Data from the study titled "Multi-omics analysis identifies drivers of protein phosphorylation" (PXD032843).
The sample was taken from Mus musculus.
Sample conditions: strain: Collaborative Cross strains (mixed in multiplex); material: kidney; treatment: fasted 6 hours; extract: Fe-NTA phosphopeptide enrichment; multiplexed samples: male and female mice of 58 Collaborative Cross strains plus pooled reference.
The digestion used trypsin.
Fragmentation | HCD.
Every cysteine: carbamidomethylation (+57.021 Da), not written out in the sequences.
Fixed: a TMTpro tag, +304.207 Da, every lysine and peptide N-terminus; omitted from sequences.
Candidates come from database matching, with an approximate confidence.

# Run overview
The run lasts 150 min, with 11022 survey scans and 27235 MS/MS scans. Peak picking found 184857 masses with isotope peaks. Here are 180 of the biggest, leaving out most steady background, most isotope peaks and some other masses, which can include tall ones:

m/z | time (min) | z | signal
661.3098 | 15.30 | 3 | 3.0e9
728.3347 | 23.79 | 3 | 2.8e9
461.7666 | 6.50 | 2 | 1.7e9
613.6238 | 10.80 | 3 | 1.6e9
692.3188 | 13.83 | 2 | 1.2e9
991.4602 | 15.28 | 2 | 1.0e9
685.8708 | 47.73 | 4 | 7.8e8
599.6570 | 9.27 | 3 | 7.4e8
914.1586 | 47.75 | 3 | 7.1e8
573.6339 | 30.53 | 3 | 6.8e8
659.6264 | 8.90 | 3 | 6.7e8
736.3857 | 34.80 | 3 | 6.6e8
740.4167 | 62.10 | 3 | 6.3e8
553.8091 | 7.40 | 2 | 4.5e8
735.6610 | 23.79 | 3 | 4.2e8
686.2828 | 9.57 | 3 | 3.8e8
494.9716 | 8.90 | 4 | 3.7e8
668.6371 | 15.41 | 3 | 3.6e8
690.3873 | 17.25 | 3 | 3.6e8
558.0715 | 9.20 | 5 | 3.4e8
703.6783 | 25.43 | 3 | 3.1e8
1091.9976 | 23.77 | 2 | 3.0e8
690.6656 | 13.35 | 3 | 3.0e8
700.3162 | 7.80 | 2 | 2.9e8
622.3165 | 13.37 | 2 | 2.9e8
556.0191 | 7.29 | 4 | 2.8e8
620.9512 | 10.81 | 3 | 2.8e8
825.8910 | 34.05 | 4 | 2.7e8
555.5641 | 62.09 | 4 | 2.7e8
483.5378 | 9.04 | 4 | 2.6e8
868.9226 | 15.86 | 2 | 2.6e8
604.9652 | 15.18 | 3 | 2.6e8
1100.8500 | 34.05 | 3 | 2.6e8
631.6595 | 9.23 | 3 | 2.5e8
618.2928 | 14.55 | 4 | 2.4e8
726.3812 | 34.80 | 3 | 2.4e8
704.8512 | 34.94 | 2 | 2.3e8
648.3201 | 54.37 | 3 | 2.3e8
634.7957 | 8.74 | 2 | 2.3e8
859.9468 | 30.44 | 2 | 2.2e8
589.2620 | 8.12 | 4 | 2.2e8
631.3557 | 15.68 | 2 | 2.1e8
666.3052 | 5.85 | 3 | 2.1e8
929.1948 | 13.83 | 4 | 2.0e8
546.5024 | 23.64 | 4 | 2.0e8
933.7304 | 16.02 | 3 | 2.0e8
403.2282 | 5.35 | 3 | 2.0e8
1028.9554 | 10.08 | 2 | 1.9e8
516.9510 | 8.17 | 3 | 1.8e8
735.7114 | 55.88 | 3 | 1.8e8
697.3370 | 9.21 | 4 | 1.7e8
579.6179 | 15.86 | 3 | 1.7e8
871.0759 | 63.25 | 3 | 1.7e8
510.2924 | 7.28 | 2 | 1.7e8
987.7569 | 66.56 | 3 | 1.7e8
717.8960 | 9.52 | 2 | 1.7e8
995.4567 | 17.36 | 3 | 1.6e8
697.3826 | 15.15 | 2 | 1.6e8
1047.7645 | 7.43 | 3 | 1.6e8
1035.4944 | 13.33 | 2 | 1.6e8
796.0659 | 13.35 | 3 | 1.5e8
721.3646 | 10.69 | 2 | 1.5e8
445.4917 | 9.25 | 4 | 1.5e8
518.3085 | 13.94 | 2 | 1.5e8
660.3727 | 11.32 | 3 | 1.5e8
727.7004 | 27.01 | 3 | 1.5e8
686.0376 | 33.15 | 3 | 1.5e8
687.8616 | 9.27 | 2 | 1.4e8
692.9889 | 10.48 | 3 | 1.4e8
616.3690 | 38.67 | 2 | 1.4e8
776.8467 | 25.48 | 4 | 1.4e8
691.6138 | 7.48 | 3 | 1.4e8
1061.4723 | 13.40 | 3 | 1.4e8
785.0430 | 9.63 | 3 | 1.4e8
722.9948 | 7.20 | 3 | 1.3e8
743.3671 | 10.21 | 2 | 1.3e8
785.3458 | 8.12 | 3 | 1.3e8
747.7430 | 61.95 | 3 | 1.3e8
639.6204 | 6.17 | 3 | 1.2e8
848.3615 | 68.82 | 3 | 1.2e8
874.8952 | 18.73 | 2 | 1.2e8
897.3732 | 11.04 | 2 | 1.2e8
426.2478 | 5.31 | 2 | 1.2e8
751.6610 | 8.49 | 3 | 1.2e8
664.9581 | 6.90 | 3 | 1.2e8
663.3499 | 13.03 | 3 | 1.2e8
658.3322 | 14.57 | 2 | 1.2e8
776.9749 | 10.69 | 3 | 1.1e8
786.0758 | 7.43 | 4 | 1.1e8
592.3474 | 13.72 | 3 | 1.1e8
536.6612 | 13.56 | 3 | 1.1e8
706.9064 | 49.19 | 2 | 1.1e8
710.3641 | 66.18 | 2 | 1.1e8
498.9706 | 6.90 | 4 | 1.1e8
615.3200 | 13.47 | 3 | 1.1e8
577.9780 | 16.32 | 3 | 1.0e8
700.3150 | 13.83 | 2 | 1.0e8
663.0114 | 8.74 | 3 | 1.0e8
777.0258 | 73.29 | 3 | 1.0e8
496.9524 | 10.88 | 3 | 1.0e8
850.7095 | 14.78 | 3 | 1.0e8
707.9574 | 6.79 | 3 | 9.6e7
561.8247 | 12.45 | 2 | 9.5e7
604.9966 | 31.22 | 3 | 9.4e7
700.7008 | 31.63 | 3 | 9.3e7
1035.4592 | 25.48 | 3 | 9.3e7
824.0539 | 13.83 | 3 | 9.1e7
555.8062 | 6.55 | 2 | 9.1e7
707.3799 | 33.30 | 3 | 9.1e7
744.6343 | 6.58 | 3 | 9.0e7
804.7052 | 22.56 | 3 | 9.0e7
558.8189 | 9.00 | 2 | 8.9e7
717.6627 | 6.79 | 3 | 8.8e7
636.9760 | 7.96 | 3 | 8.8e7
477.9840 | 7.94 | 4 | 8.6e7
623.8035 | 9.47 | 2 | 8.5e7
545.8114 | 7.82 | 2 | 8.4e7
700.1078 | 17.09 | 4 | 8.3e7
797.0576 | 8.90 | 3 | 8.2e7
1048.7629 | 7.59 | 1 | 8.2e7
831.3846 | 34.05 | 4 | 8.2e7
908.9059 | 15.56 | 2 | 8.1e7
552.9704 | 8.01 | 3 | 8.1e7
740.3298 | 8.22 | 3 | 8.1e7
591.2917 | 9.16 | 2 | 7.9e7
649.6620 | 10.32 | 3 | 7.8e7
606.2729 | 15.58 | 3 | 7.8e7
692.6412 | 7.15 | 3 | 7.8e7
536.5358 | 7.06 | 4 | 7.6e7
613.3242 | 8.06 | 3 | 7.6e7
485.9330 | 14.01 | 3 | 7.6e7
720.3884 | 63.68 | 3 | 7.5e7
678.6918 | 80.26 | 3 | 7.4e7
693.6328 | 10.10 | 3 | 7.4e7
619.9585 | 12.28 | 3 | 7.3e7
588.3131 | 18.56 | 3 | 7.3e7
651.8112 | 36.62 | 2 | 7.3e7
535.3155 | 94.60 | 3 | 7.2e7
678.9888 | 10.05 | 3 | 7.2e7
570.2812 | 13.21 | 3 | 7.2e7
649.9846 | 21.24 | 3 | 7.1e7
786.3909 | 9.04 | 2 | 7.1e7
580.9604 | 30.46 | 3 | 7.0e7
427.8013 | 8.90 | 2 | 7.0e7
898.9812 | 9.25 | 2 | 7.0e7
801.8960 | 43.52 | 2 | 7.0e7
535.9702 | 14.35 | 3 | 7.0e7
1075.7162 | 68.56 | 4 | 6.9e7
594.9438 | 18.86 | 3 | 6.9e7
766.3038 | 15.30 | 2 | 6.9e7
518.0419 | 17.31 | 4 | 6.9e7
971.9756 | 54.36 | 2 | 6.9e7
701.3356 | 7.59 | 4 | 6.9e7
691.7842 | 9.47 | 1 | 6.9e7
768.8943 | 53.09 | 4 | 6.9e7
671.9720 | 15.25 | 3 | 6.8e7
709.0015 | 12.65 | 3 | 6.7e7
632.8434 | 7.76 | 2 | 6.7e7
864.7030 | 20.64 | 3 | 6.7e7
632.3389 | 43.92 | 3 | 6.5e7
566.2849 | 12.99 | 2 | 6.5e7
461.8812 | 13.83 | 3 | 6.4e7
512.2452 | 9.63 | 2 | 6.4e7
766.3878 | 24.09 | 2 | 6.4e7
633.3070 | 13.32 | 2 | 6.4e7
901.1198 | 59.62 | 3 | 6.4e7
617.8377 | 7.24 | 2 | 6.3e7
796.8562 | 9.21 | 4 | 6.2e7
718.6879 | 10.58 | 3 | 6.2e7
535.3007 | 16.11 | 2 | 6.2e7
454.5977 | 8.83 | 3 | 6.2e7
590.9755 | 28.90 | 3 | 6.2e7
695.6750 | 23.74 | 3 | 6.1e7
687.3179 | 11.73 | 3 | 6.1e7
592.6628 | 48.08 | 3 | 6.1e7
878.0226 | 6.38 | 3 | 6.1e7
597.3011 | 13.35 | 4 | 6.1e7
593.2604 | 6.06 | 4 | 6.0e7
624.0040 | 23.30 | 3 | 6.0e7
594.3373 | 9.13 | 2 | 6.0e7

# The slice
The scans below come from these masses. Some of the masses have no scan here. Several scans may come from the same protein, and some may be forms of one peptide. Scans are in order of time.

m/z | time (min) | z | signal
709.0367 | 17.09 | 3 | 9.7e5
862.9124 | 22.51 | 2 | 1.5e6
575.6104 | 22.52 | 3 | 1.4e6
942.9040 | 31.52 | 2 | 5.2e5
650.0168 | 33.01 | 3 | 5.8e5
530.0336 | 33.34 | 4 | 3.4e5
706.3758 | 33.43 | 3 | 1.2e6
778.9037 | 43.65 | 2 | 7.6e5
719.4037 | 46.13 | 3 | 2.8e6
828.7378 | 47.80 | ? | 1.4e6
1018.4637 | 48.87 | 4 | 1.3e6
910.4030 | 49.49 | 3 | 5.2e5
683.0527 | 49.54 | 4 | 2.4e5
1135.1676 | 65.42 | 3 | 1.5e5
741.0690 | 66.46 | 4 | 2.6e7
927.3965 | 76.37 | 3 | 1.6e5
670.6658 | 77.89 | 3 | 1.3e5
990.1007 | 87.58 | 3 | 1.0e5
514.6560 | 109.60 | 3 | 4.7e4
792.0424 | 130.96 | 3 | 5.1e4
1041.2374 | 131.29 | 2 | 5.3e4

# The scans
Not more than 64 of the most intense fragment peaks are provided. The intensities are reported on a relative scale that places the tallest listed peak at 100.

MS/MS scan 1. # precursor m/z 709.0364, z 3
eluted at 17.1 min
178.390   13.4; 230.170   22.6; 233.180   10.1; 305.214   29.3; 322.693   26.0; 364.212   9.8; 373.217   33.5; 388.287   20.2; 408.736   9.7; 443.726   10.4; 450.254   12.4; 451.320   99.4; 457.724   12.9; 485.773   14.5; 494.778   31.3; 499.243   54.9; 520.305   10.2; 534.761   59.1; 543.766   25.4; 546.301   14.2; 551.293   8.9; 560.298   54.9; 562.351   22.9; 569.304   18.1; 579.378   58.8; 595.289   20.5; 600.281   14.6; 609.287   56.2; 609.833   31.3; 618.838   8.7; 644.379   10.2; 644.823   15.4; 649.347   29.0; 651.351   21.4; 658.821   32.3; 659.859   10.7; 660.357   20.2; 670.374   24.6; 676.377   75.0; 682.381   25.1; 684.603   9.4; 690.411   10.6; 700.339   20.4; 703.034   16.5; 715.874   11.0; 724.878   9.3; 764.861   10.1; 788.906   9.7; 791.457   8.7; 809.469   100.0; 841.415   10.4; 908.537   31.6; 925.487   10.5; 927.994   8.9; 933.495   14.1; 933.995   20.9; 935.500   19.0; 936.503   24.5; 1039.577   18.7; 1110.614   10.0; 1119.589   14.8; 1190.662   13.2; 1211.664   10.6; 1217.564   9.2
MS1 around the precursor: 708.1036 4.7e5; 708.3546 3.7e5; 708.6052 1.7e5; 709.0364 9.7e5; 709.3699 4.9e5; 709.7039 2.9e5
Suggested sequence: RNS[Phospho]TATAMVTEQK - 95%
From: Granule associated Rac and RHOG effector 1 (Garre1, Q8C5X1)
Annotated peaks: 451.320 -> y1, 579.378 -> y2, 809.469 -> y4, 908.537 -> y5, 1039.577 -> y6, 1110.614 -> y7, 1211.664 -> y8, 457.724 -> b5++, 543.766 -> b7++, 1217.564 -> b8, 609.287 -> b8++, 658.821 -> b9++, 562.351 -> y2-NH3, 690.411 -> y3-H2O, 791.457 -> y4-H2O, 644.379 -> b3-H3PO4, 322.693 -> b3-H3PO4++, 373.217 -> b4-H3PO4++, 408.736 -> b5-H3PO4++, 499.243 -> b6-H2O++, 494.778 -> b7-H3PO4++, 534.761 -> b7-H2O++, 1119.589 -> b8-H3PO4, 560.298 -> b8-H3PO4++, 600.281 -> b8-H2O++, 609.833 -> b9-H3PO4++, 660.357 -> b10-H3PO4++, 700.339 -> b10-H2O++, 724.878 -> b11-H3PO4++, 764.861 -> b11-H2O++, 788.906 -> b12-H3PO4++, 676.377 -> precursor-H3PO4+++, 703.034 -> precursor-H2O+++, 305.214 -> cleaved tag

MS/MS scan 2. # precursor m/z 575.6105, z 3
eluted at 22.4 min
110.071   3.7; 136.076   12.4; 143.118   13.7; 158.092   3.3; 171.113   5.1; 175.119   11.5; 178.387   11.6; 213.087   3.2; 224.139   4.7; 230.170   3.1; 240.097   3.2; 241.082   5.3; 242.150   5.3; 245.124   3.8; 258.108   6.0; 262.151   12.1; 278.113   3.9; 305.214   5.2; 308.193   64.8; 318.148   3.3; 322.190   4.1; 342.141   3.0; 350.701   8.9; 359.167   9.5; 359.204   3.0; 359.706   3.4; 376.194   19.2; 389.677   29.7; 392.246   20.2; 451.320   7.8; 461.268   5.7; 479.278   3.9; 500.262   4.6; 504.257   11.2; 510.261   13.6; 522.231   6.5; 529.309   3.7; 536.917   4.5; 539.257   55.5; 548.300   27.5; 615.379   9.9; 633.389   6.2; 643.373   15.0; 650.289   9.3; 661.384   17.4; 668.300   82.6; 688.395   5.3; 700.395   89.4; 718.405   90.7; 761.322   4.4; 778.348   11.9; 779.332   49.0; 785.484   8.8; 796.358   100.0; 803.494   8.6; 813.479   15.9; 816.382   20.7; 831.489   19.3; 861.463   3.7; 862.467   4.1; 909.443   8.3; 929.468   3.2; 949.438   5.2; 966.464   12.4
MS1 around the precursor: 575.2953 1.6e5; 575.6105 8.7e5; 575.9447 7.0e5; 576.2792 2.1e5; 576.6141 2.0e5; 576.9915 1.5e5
Suggested sequence: SSS[Phospho]LGLQEYNSR - 90% / SS[Phospho]SLGLQEYNSR - 10%
The peaks do not settle the modification site.
From: Rab11 family-interacting protein 3 (Rab11fip3, Q8CHD8)
Annotated peaks (top candidate): 175.119 -> y1, 262.151 -> y2, 376.194 -> y3, 539.257 -> y4, 668.300 -> y5, 796.358 -> y6, 909.443 -> y7, 966.464 -> y8, 392.246 -> b1, 479.278 -> b2, 816.382 -> b5, 929.468 -> b6, 158.092 -> y1-NH3, 245.124 -> y2-NH3, 359.167 -> y3-NH3, 522.231 -> y4-NH3, 650.289 -> y5-H2O, 778.348 -> y6-H2O, 779.332 -> y6-NH3, 389.677 -> y6-H2O++, 949.438 -> y8-NH3, 461.268 -> b2-H2O, 548.300 -> b3-H3PO4, 661.384 -> b4-H3PO4, 718.405 -> b5-H3PO4, 831.489 -> b6-H3PO4, 143.118 -> int. LG-CO, 171.113 -> int. LG, 240.097 -> int. QE-H2O, 242.150 -> int. LQ, 258.108 -> int. QE, 278.113 -> int. YN, 136.076 -> Y immonium, 305.214 -> cleaved tag

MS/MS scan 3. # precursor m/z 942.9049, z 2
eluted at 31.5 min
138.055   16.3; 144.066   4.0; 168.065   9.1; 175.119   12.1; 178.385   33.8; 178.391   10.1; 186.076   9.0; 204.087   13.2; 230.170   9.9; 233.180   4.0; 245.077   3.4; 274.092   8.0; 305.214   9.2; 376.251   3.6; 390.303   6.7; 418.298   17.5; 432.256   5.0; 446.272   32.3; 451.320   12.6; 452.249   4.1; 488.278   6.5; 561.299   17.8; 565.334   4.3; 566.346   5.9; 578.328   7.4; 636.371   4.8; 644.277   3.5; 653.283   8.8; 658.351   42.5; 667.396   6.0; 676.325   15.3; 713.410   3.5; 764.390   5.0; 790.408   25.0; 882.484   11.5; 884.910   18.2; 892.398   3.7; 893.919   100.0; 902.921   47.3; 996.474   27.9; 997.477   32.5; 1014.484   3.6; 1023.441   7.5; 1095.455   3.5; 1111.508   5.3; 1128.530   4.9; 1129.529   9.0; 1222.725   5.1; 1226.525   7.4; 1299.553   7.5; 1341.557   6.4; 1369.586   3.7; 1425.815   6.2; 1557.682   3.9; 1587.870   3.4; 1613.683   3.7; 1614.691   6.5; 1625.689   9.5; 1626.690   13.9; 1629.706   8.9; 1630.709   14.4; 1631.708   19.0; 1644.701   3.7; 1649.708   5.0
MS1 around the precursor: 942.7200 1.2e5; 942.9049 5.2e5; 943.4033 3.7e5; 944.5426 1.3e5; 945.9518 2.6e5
Suggested sequence: GGS[Phospho]FEMTDDDSAIR - 99%
From: ATP-dependent RNA helicase DHX30 (Dhx30, Q99PU8)
Annotated peaks: 175.119 -> y1, 446.272 -> y4, 561.299 -> y5, 676.325 -> y6, 892.398 -> y8, 1023.441 -> y9, 1299.553 -> y11, 488.278 -> b3-H3PO4, 764.390 -> b5-H3PO4, 996.474 -> b7-H3PO4, 1111.508 -> b8-H3PO4, 1226.525 -> b9-H3PO4, 1341.557 -> b10-H3PO4, 893.919 -> precursor-H3PO4++, 305.214 -> cleaved tag, 997.477 -> b7-H3PO4 isotope

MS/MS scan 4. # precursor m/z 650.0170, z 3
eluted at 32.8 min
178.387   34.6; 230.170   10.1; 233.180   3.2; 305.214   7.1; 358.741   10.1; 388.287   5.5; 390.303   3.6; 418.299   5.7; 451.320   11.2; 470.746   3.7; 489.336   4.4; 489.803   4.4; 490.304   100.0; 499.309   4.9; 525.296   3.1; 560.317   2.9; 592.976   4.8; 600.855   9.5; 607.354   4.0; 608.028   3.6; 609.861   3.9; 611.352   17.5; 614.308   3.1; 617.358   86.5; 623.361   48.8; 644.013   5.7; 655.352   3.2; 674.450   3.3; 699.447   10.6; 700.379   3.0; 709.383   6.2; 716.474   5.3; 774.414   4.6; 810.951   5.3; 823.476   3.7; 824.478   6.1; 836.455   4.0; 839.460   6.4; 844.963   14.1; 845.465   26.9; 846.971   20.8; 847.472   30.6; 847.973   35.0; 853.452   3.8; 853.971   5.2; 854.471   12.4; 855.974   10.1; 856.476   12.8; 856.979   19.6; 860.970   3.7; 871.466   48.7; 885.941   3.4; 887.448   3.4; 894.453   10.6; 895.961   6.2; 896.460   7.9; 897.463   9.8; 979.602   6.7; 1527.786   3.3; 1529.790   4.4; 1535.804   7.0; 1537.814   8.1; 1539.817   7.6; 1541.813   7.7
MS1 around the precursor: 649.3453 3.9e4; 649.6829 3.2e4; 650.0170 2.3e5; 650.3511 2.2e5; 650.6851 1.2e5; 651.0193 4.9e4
Suggested sequence: LAARPPS[Phospho]PYCK - 99%
From: Fibrosin-like 1 (Fbrsl1, E9Q9T0)
Annotated peaks: 451.320 -> y1, 611.352 -> y2, 774.414 -> y3, 871.466 -> y4, 418.299 -> b1, 489.336 -> b2, 716.474 -> b4, 358.741 -> b4++, 853.452 -> y4-H2O, 470.746 -> y5-H3PO4++, 699.447 -> b4-NH3, 979.602 -> b7-H3PO4, 490.304 -> b7-H3PO4++, 700.379 -> b10-H3PO4++, 390.303 -> a1, 617.358 -> precursor-H3PO4+++, 644.013 -> precursor-H2O+++, 305.214 -> cleaved tag

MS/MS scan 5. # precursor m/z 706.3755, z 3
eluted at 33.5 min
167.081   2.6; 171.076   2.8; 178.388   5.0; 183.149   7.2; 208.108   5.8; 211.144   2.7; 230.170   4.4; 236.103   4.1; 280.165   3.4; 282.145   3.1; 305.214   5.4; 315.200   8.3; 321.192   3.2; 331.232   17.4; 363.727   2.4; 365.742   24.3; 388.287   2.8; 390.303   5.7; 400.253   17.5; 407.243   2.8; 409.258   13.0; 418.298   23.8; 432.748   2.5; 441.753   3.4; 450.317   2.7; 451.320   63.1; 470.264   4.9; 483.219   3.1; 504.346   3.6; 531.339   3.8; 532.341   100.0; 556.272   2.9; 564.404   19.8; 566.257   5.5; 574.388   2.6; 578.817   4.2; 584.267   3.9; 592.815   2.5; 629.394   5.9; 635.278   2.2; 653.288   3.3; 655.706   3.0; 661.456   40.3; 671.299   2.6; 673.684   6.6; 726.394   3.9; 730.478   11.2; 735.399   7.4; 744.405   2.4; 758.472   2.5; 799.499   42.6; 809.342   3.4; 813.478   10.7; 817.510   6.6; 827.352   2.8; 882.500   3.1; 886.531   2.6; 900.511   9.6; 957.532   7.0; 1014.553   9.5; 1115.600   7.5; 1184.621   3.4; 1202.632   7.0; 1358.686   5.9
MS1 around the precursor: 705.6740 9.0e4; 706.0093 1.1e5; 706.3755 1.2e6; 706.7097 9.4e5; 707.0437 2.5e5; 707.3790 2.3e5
Suggested sequence: INPPSSGGTSSS[Phospho]PIK - 98%
From: POU domain, class 2, transcription factor 1 (Pou2f1, P25425)
Annotated peaks: 451.320 -> y1, 564.404 -> y2, 661.456 -> y3, 331.232 -> y3++, 418.298 -> b1, 532.341 -> b2, 629.394 -> b3, 813.478 -> b5, 900.511 -> b6, 957.532 -> b7, 1014.553 -> b8, 1115.600 -> b9, 1202.632 -> b10, 730.478 -> y4-H3PO4, 365.742 -> y4-H3PO4++, 817.510 -> y5-H3PO4, 409.258 -> y5-H3PO4++, 744.405 -> y13-H3PO4++, 882.500 -> b6-H2O, 1184.621 -> b10-H2O, 1358.686 -> b12-H3PO4, 390.303 -> a1, 504.346 -> a2, 183.149 -> int. PI-CO, 211.144 -> int. PI, 282.145 -> int. PPS, 483.219 -> int. PPSSGG, 305.214 -> cleaved tag

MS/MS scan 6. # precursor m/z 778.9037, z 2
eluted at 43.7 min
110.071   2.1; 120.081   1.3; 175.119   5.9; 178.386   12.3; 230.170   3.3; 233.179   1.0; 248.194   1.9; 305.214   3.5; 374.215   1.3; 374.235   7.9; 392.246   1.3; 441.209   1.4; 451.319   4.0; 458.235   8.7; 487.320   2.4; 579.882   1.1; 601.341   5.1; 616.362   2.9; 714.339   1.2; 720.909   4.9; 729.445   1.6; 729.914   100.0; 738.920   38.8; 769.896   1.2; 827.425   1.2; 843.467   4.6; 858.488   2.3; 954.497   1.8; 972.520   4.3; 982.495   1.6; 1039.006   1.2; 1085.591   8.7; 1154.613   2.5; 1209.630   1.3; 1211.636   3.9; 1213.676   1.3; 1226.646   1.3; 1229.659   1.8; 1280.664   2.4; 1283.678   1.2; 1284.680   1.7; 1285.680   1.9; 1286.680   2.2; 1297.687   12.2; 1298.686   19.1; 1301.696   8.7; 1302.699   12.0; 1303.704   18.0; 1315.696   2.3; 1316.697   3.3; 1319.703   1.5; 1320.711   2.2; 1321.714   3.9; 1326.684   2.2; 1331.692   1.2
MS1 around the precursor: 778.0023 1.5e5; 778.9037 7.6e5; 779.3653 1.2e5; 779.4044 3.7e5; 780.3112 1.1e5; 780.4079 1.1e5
Suggested sequence: S[Phospho]IEIENLQAR - 99%
From: Rab11 family-interacting protein 3 (Rab11fip3, Q8CHD8)
Annotated peaks: 175.119 -> y1, 374.215 -> y3, 601.341 -> y5, 843.467 -> y7, 1085.591 -> y9, 714.339 -> b3, 827.425 -> b4, 954.497 -> y8-H2O, 487.320 -> b2-H3PO4, 616.362 -> b3-H3PO4, 729.445 -> b4-H3PO4, 858.488 -> b5-H3PO4, 1213.676 -> b8-H3PO4, 729.914 -> precursor-H3PO4++, 769.896 -> precursor-H2O++, 305.214 -> cleaved tag

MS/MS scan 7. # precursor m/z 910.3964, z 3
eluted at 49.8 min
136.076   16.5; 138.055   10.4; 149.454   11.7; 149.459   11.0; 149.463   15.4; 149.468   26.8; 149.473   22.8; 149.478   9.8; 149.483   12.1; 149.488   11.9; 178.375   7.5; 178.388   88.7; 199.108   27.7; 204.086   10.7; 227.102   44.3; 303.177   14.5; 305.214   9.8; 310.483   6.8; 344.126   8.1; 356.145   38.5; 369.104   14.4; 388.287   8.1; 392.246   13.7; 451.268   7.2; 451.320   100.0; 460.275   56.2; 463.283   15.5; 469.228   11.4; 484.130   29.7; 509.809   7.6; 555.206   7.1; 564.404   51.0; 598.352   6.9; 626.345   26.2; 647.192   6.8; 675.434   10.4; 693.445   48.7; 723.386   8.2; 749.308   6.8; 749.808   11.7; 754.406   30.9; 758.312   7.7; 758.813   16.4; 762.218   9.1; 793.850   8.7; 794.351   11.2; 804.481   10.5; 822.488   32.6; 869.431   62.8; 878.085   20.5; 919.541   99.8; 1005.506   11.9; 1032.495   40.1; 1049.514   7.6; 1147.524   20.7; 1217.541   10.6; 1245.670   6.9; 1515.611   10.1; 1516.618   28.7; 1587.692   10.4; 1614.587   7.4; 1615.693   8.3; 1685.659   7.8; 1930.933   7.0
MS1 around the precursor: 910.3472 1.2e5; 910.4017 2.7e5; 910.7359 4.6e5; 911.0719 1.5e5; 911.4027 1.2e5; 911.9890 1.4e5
Suggested sequence: SAYQDYDS[Phospho]DS[Phospho]DVPEELK - 99%
From: Syndetin (Vps50, Q8CI71)
Annotated peaks: 451.320 -> y1, 564.404 -> y2, 693.445 -> y3, 822.488 -> y4, 919.541 -> y5, 460.275 -> y5++, 509.809 -> y6++, 392.246 -> b1, 463.283 -> b2, 626.345 -> b3, 754.406 -> b4, 869.431 -> b5, 1032.495 -> b6, 1147.524 -> b7, 675.434 -> y3-H2O, 804.481 -> y4-H2O, 451.268 -> y5-H2O++, 598.352 -> a3, 199.108 -> int. PE-CO, 227.102 -> int. PE, 356.145 -> int. PEE, 469.228 -> int. PEEL, 136.076 -> Y immonium, 305.214 -> cleaved tag

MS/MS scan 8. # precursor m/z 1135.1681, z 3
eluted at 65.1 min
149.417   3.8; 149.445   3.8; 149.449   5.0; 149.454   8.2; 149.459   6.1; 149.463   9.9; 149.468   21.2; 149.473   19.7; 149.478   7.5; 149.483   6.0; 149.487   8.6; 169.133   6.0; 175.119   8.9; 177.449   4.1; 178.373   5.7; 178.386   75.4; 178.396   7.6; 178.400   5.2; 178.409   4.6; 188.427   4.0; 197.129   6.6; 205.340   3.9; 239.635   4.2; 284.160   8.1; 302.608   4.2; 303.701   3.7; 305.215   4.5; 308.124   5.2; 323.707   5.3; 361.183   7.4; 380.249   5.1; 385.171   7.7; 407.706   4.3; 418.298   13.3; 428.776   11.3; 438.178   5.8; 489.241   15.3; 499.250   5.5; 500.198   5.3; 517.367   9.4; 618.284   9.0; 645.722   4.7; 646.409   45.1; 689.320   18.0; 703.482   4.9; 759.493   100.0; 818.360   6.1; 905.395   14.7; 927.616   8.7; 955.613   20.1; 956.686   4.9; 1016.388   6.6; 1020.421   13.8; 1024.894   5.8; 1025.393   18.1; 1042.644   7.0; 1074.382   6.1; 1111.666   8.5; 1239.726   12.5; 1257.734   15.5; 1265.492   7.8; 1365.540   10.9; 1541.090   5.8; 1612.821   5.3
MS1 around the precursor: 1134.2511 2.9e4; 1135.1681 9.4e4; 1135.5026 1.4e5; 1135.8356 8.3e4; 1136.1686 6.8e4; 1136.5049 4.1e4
Suggested sequence: LVELPVSSQPSAEDS[Phospho]DTEDDSEAEQGER - 50% / LVELPVSSQPS[Phospho]AEDSDTEDDSEAEQGER - 45%
The peaks do not settle the modification site.
From: E3 ubiquitin-protein ligase HERC2 (Herc2, Q4U2R1)
Annotated peaks (top candidate): 175.119 -> y1, 361.183 -> y3, 489.241 -> y4, 618.284 -> y5, 689.320 -> y6, 818.360 -> y7, 905.395 -> y8, 1020.421 -> y9, 1365.540 -> y12, 418.298 -> b1, 517.367 -> b2, 646.409 -> b3, 759.493 -> b4, 955.613 -> b6, 1042.644 -> b7, 1257.734 -> b9, 1024.894 -> y19-H3PO4++, 1111.666 -> b8-H2O, 1239.726 -> b9-H2O, 927.616 -> a6, 169.133 -> int. PV-CO, 197.129 -> int. PV, 284.160 -> int. PVS, 385.171 -> int. PSAE, 499.250 -> int. PVSSQ, 500.198 -> int. PSAED, 305.215 -> cleaved tag

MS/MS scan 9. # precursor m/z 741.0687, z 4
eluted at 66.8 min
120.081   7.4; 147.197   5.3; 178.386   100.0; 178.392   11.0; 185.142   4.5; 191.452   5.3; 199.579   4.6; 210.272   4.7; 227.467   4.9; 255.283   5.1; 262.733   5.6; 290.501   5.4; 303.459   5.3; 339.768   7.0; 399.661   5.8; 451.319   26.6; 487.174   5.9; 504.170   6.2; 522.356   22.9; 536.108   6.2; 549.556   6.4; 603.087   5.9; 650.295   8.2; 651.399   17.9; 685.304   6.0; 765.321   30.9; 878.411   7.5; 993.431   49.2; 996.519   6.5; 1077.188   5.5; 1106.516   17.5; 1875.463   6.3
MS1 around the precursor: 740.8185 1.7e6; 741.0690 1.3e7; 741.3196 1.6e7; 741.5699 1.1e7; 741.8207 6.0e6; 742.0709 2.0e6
Suggested sequence: DDDDIDLFGS[Phospho]DDEEESEEAK - 80% / DDDDIDLFGSDDEEES[Phospho]EEAK - 15%
The peaks do not settle the modification site.
From: Elongation factor 1-beta (Eef1b, O70251)
Annotated peaks (top candidate): 451.319 -> y1, 522.356 -> y2, 651.399 -> y3, 996.519 -> y6, 650.295 -> b3, 765.321 -> b4, 878.411 -> b5, 993.431 -> b6, 1106.516 -> b7, 120.081 -> F immonium

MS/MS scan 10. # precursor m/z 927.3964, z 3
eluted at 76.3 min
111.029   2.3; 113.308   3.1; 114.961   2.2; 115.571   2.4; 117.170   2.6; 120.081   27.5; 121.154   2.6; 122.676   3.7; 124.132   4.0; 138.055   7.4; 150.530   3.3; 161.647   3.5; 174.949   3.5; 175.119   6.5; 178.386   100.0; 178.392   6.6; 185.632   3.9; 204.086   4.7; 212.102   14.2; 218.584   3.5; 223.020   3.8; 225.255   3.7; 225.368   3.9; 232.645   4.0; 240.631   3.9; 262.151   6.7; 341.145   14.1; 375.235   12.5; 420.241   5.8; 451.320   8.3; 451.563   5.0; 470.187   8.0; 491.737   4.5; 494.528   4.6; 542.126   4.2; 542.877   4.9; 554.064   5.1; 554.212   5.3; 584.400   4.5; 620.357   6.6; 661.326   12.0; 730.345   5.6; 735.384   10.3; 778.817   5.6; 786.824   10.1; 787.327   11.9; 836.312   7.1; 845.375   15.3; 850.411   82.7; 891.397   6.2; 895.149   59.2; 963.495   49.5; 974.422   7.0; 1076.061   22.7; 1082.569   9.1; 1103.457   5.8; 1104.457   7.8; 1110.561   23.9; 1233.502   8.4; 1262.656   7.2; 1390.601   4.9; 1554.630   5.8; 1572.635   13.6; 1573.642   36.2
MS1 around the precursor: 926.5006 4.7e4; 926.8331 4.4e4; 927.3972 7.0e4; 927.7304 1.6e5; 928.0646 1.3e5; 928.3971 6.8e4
Suggested sequence: DSLDDLFPNEEEEDS[Phospho]GNDLSR - 99%
From: Kinesin light chain 4 (Klc4, Q9DBS5)
Annotated peaks: 175.119 -> y1, 262.151 -> y2, 375.235 -> y3, 661.326 -> y6, 420.241 -> b1, 620.357 -> b3, 735.384 -> b4, 850.411 -> b5, 963.495 -> b6, 1110.561 -> b7, 730.345 -> y7-H3PO4, 845.375 -> y8-H3PO4, 974.422 -> y9-H3PO4, 1103.457 -> y10-H3PO4, 1572.635 -> y14-H3PO4, 786.824 -> y14-H3PO4++, 1082.569 -> a7, 1390.601 -> precursor++, 341.145 -> int. PNE, 470.187 -> int. PNEE, 120.081 -> F immonium, 787.327 -> y14-H3PO4++ isotope, 1104.457 -> y10-H3PO4 isotope

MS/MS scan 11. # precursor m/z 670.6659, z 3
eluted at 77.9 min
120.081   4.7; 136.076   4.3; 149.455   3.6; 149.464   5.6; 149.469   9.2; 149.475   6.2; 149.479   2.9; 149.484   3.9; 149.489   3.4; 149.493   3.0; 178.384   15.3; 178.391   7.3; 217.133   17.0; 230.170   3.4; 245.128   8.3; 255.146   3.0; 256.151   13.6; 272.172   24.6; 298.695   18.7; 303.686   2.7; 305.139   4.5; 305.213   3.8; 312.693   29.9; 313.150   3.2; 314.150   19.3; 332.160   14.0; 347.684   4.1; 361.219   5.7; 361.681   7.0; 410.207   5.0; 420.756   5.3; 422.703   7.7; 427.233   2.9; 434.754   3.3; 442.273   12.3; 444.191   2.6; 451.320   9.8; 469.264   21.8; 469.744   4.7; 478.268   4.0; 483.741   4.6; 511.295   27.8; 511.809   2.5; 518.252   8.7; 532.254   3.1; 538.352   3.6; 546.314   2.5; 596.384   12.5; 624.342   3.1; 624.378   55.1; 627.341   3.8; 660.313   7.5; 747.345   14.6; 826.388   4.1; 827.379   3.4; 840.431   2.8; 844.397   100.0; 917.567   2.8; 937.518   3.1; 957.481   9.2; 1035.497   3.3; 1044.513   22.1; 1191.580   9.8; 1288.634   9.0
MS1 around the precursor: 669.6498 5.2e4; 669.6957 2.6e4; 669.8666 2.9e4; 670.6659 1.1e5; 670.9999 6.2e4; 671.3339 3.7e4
Suggested sequence: HS[Phospho]LPFSLPSQMEPR - 99%
From: E3 ubiquitin-protein ligase CBL (Cbl, P22682)
Annotated peaks: 272.172 -> y2, 532.254 -> y4, 660.313 -> y5, 747.345 -> y6, 844.397 -> y7, 422.703 -> y7++, 957.481 -> y8, 1044.513 -> y9, 1191.580 -> y10, 1288.634 -> y11, 442.273 -> b1, 305.139 -> b2++, 361.681 -> b3++, 410.207 -> b4++, 483.741 -> b5++, 255.146 -> y2-NH3, 826.388 -> y7-H2O, 511.295 -> b2-H3PO4, 256.151 -> b2-H3PO4++, 624.378 -> b3-H3PO4, 312.693 -> b3-H3PO4++, 361.219 -> b4-H3PO4++, 434.754 -> b5-H3PO4++, 1035.497 -> b6-H2O, 478.268 -> b6-H3PO4++, 518.252 -> b6-H2O++, 217.133 -> int. PF-CO, 245.128 -> int. PF, 313.150 -> int. PSQ, 314.150 -> int. PFS-H2O, 332.160 -> int. PFS, 444.191 -> int. PSQM, 120.081 -> F immonium, 305.213 -> cleaved tag, 827.379 -> y7-H2O isotope

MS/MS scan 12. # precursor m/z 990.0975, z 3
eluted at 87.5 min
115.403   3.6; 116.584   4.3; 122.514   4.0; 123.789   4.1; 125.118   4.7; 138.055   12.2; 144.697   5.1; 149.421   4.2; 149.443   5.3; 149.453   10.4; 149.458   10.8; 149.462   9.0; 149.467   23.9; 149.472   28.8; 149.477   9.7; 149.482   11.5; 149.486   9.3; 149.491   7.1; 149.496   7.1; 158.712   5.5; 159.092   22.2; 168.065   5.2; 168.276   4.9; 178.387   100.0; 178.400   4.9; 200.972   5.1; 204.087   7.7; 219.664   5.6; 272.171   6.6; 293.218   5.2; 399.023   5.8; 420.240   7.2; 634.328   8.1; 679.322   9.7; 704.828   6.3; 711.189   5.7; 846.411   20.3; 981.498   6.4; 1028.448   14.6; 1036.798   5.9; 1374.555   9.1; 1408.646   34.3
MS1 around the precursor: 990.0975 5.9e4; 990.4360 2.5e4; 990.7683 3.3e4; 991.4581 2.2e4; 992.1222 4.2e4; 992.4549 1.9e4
Suggested sequence: DGSDYEGWCWPGSASYPDFTNPR - 90%
From: Neutral alpha-glucosidase AB (Ganab, Q8BHN3)
Annotated peaks: 272.171 -> y2, 634.328 -> y5, 846.411 -> y7, 1408.646 -> y13, 704.828 -> y13++, 420.240 -> b1, 679.322 -> b4, 1028.448 -> b7, 1374.555 -> b9, 159.092 -> W immonium

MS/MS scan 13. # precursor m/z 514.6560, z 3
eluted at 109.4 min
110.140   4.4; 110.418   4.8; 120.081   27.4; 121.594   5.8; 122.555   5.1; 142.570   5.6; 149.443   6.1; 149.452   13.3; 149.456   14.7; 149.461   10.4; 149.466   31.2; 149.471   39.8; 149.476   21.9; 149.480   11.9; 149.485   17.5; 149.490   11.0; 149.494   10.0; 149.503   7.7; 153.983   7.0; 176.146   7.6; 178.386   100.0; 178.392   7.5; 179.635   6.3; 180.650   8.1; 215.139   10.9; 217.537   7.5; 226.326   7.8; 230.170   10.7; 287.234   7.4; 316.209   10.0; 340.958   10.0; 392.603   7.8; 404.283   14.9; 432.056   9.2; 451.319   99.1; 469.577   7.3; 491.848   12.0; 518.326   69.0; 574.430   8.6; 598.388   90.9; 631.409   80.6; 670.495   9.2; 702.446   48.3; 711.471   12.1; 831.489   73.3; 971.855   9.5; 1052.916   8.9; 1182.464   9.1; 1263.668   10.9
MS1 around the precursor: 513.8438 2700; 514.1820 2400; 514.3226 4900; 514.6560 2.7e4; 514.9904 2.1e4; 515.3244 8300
Suggested sequence: VNLAELFK - 98%
From: Peroxiredoxin-5, mitochondrial (Prdx5, P99029)
Annotated peaks: 451.319 -> y1, 598.388 -> y2, 711.471 -> y3, 404.283 -> b1, 518.326 -> b2, 631.409 -> b3, 702.446 -> b4, 831.489 -> b5, 120.081 -> F immonium

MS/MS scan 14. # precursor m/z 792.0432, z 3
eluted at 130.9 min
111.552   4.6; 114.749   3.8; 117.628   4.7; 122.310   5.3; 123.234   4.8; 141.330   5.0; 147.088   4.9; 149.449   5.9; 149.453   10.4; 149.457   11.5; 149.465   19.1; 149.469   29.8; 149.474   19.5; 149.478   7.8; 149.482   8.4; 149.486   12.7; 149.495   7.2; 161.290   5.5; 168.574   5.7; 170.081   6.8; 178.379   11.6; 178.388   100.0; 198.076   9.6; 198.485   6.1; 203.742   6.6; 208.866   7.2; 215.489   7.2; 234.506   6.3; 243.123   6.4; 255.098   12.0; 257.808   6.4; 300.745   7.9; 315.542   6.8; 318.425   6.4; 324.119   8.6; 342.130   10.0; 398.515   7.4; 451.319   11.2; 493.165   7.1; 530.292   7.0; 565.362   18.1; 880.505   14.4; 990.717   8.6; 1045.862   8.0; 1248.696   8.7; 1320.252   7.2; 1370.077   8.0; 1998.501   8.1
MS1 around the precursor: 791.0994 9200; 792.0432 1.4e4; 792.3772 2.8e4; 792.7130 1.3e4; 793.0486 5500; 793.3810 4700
Suggested sequence: unidentified

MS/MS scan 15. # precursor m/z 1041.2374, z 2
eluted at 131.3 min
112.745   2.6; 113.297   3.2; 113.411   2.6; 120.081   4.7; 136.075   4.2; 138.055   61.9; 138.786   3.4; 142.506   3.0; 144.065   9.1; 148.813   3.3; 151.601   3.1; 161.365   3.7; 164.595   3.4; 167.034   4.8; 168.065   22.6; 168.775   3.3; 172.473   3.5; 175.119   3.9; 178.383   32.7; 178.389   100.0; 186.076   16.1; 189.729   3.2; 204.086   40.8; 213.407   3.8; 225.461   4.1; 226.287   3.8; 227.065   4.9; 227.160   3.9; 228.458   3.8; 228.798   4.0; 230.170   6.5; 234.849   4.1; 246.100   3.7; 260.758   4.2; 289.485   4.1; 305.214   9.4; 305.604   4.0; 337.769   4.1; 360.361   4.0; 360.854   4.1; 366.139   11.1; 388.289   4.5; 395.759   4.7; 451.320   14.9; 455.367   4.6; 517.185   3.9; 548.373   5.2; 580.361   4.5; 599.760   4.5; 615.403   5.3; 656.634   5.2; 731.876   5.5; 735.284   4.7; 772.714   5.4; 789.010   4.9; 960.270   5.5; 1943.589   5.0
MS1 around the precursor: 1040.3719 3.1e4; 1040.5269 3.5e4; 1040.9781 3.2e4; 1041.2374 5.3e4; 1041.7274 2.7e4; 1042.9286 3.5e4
Suggested sequence: no confident match

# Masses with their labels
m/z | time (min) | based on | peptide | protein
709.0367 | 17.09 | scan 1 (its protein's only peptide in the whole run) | RNS[Phospho]TATAMVTEQK | Garre1 (rests on one peptide)
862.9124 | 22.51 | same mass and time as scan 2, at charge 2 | SSS[Phospho]LGLQEYNSR (site uncertain) | Rab11fip3
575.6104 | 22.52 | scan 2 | SSS[Phospho]LGLQEYNSR (site uncertain) | Rab11fip3
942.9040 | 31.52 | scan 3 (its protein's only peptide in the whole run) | GGS[Phospho]FEMTDDDSAIR | Dhx30 (rests on one peptide)
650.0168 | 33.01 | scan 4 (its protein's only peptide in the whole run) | LAARPPS[Phospho]PYCK | Fbrsl1 (rests on one peptide)
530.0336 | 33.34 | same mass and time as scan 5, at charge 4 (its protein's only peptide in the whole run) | INPPSSGGTSSS[Phospho]PIK | Pou2f1 (rests on one peptide)
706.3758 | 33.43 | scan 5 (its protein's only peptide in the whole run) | INPPSSGGTSSS[Phospho]PIK | Pou2f1 (rests on one peptide)
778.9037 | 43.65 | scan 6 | S[Phospho]IEIENLQAR | Rab11fip3
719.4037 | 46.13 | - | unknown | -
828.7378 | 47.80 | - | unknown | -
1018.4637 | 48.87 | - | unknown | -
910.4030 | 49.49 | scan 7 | SAYQDYDS[Phospho]DS[Phospho]DVPEELK | Vps50
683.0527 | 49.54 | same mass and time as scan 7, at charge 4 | SAYQDYDS[Phospho]DS[Phospho]DVPEELK | Vps50
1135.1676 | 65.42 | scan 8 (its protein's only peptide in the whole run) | LVELPVSSQPSAEDS[Phospho]DTEDDSEAEQGER (site uncertain) | Herc2 (rests on one peptide)
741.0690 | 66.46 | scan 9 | DDDDIDLFGS[Phospho]DDEEESEEAK (site uncertain) | Eef1b
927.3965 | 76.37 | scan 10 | DSLDDLFPNEEEEDS[Phospho]GNDLSR | Klc4
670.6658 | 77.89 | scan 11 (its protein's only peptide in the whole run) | HS[Phospho]LPFSLPSQMEPR | Cbl (rests on one peptide)
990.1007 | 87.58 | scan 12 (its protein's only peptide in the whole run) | DGSDYEGWCWPGSASYPDFTNPR | Ganab (rests on one peptide)
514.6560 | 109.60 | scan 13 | VNLAELFK | Prdx5
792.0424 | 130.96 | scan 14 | unknown | -
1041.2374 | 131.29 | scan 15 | unknown | -

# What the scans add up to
- Scans 2 and 6: 2 peptides of Rab11 family-interacting protein 3 (Rab11fip3, Q8CHD8). These scans cover residues 829-838 and 937-948 of its 1047 residues.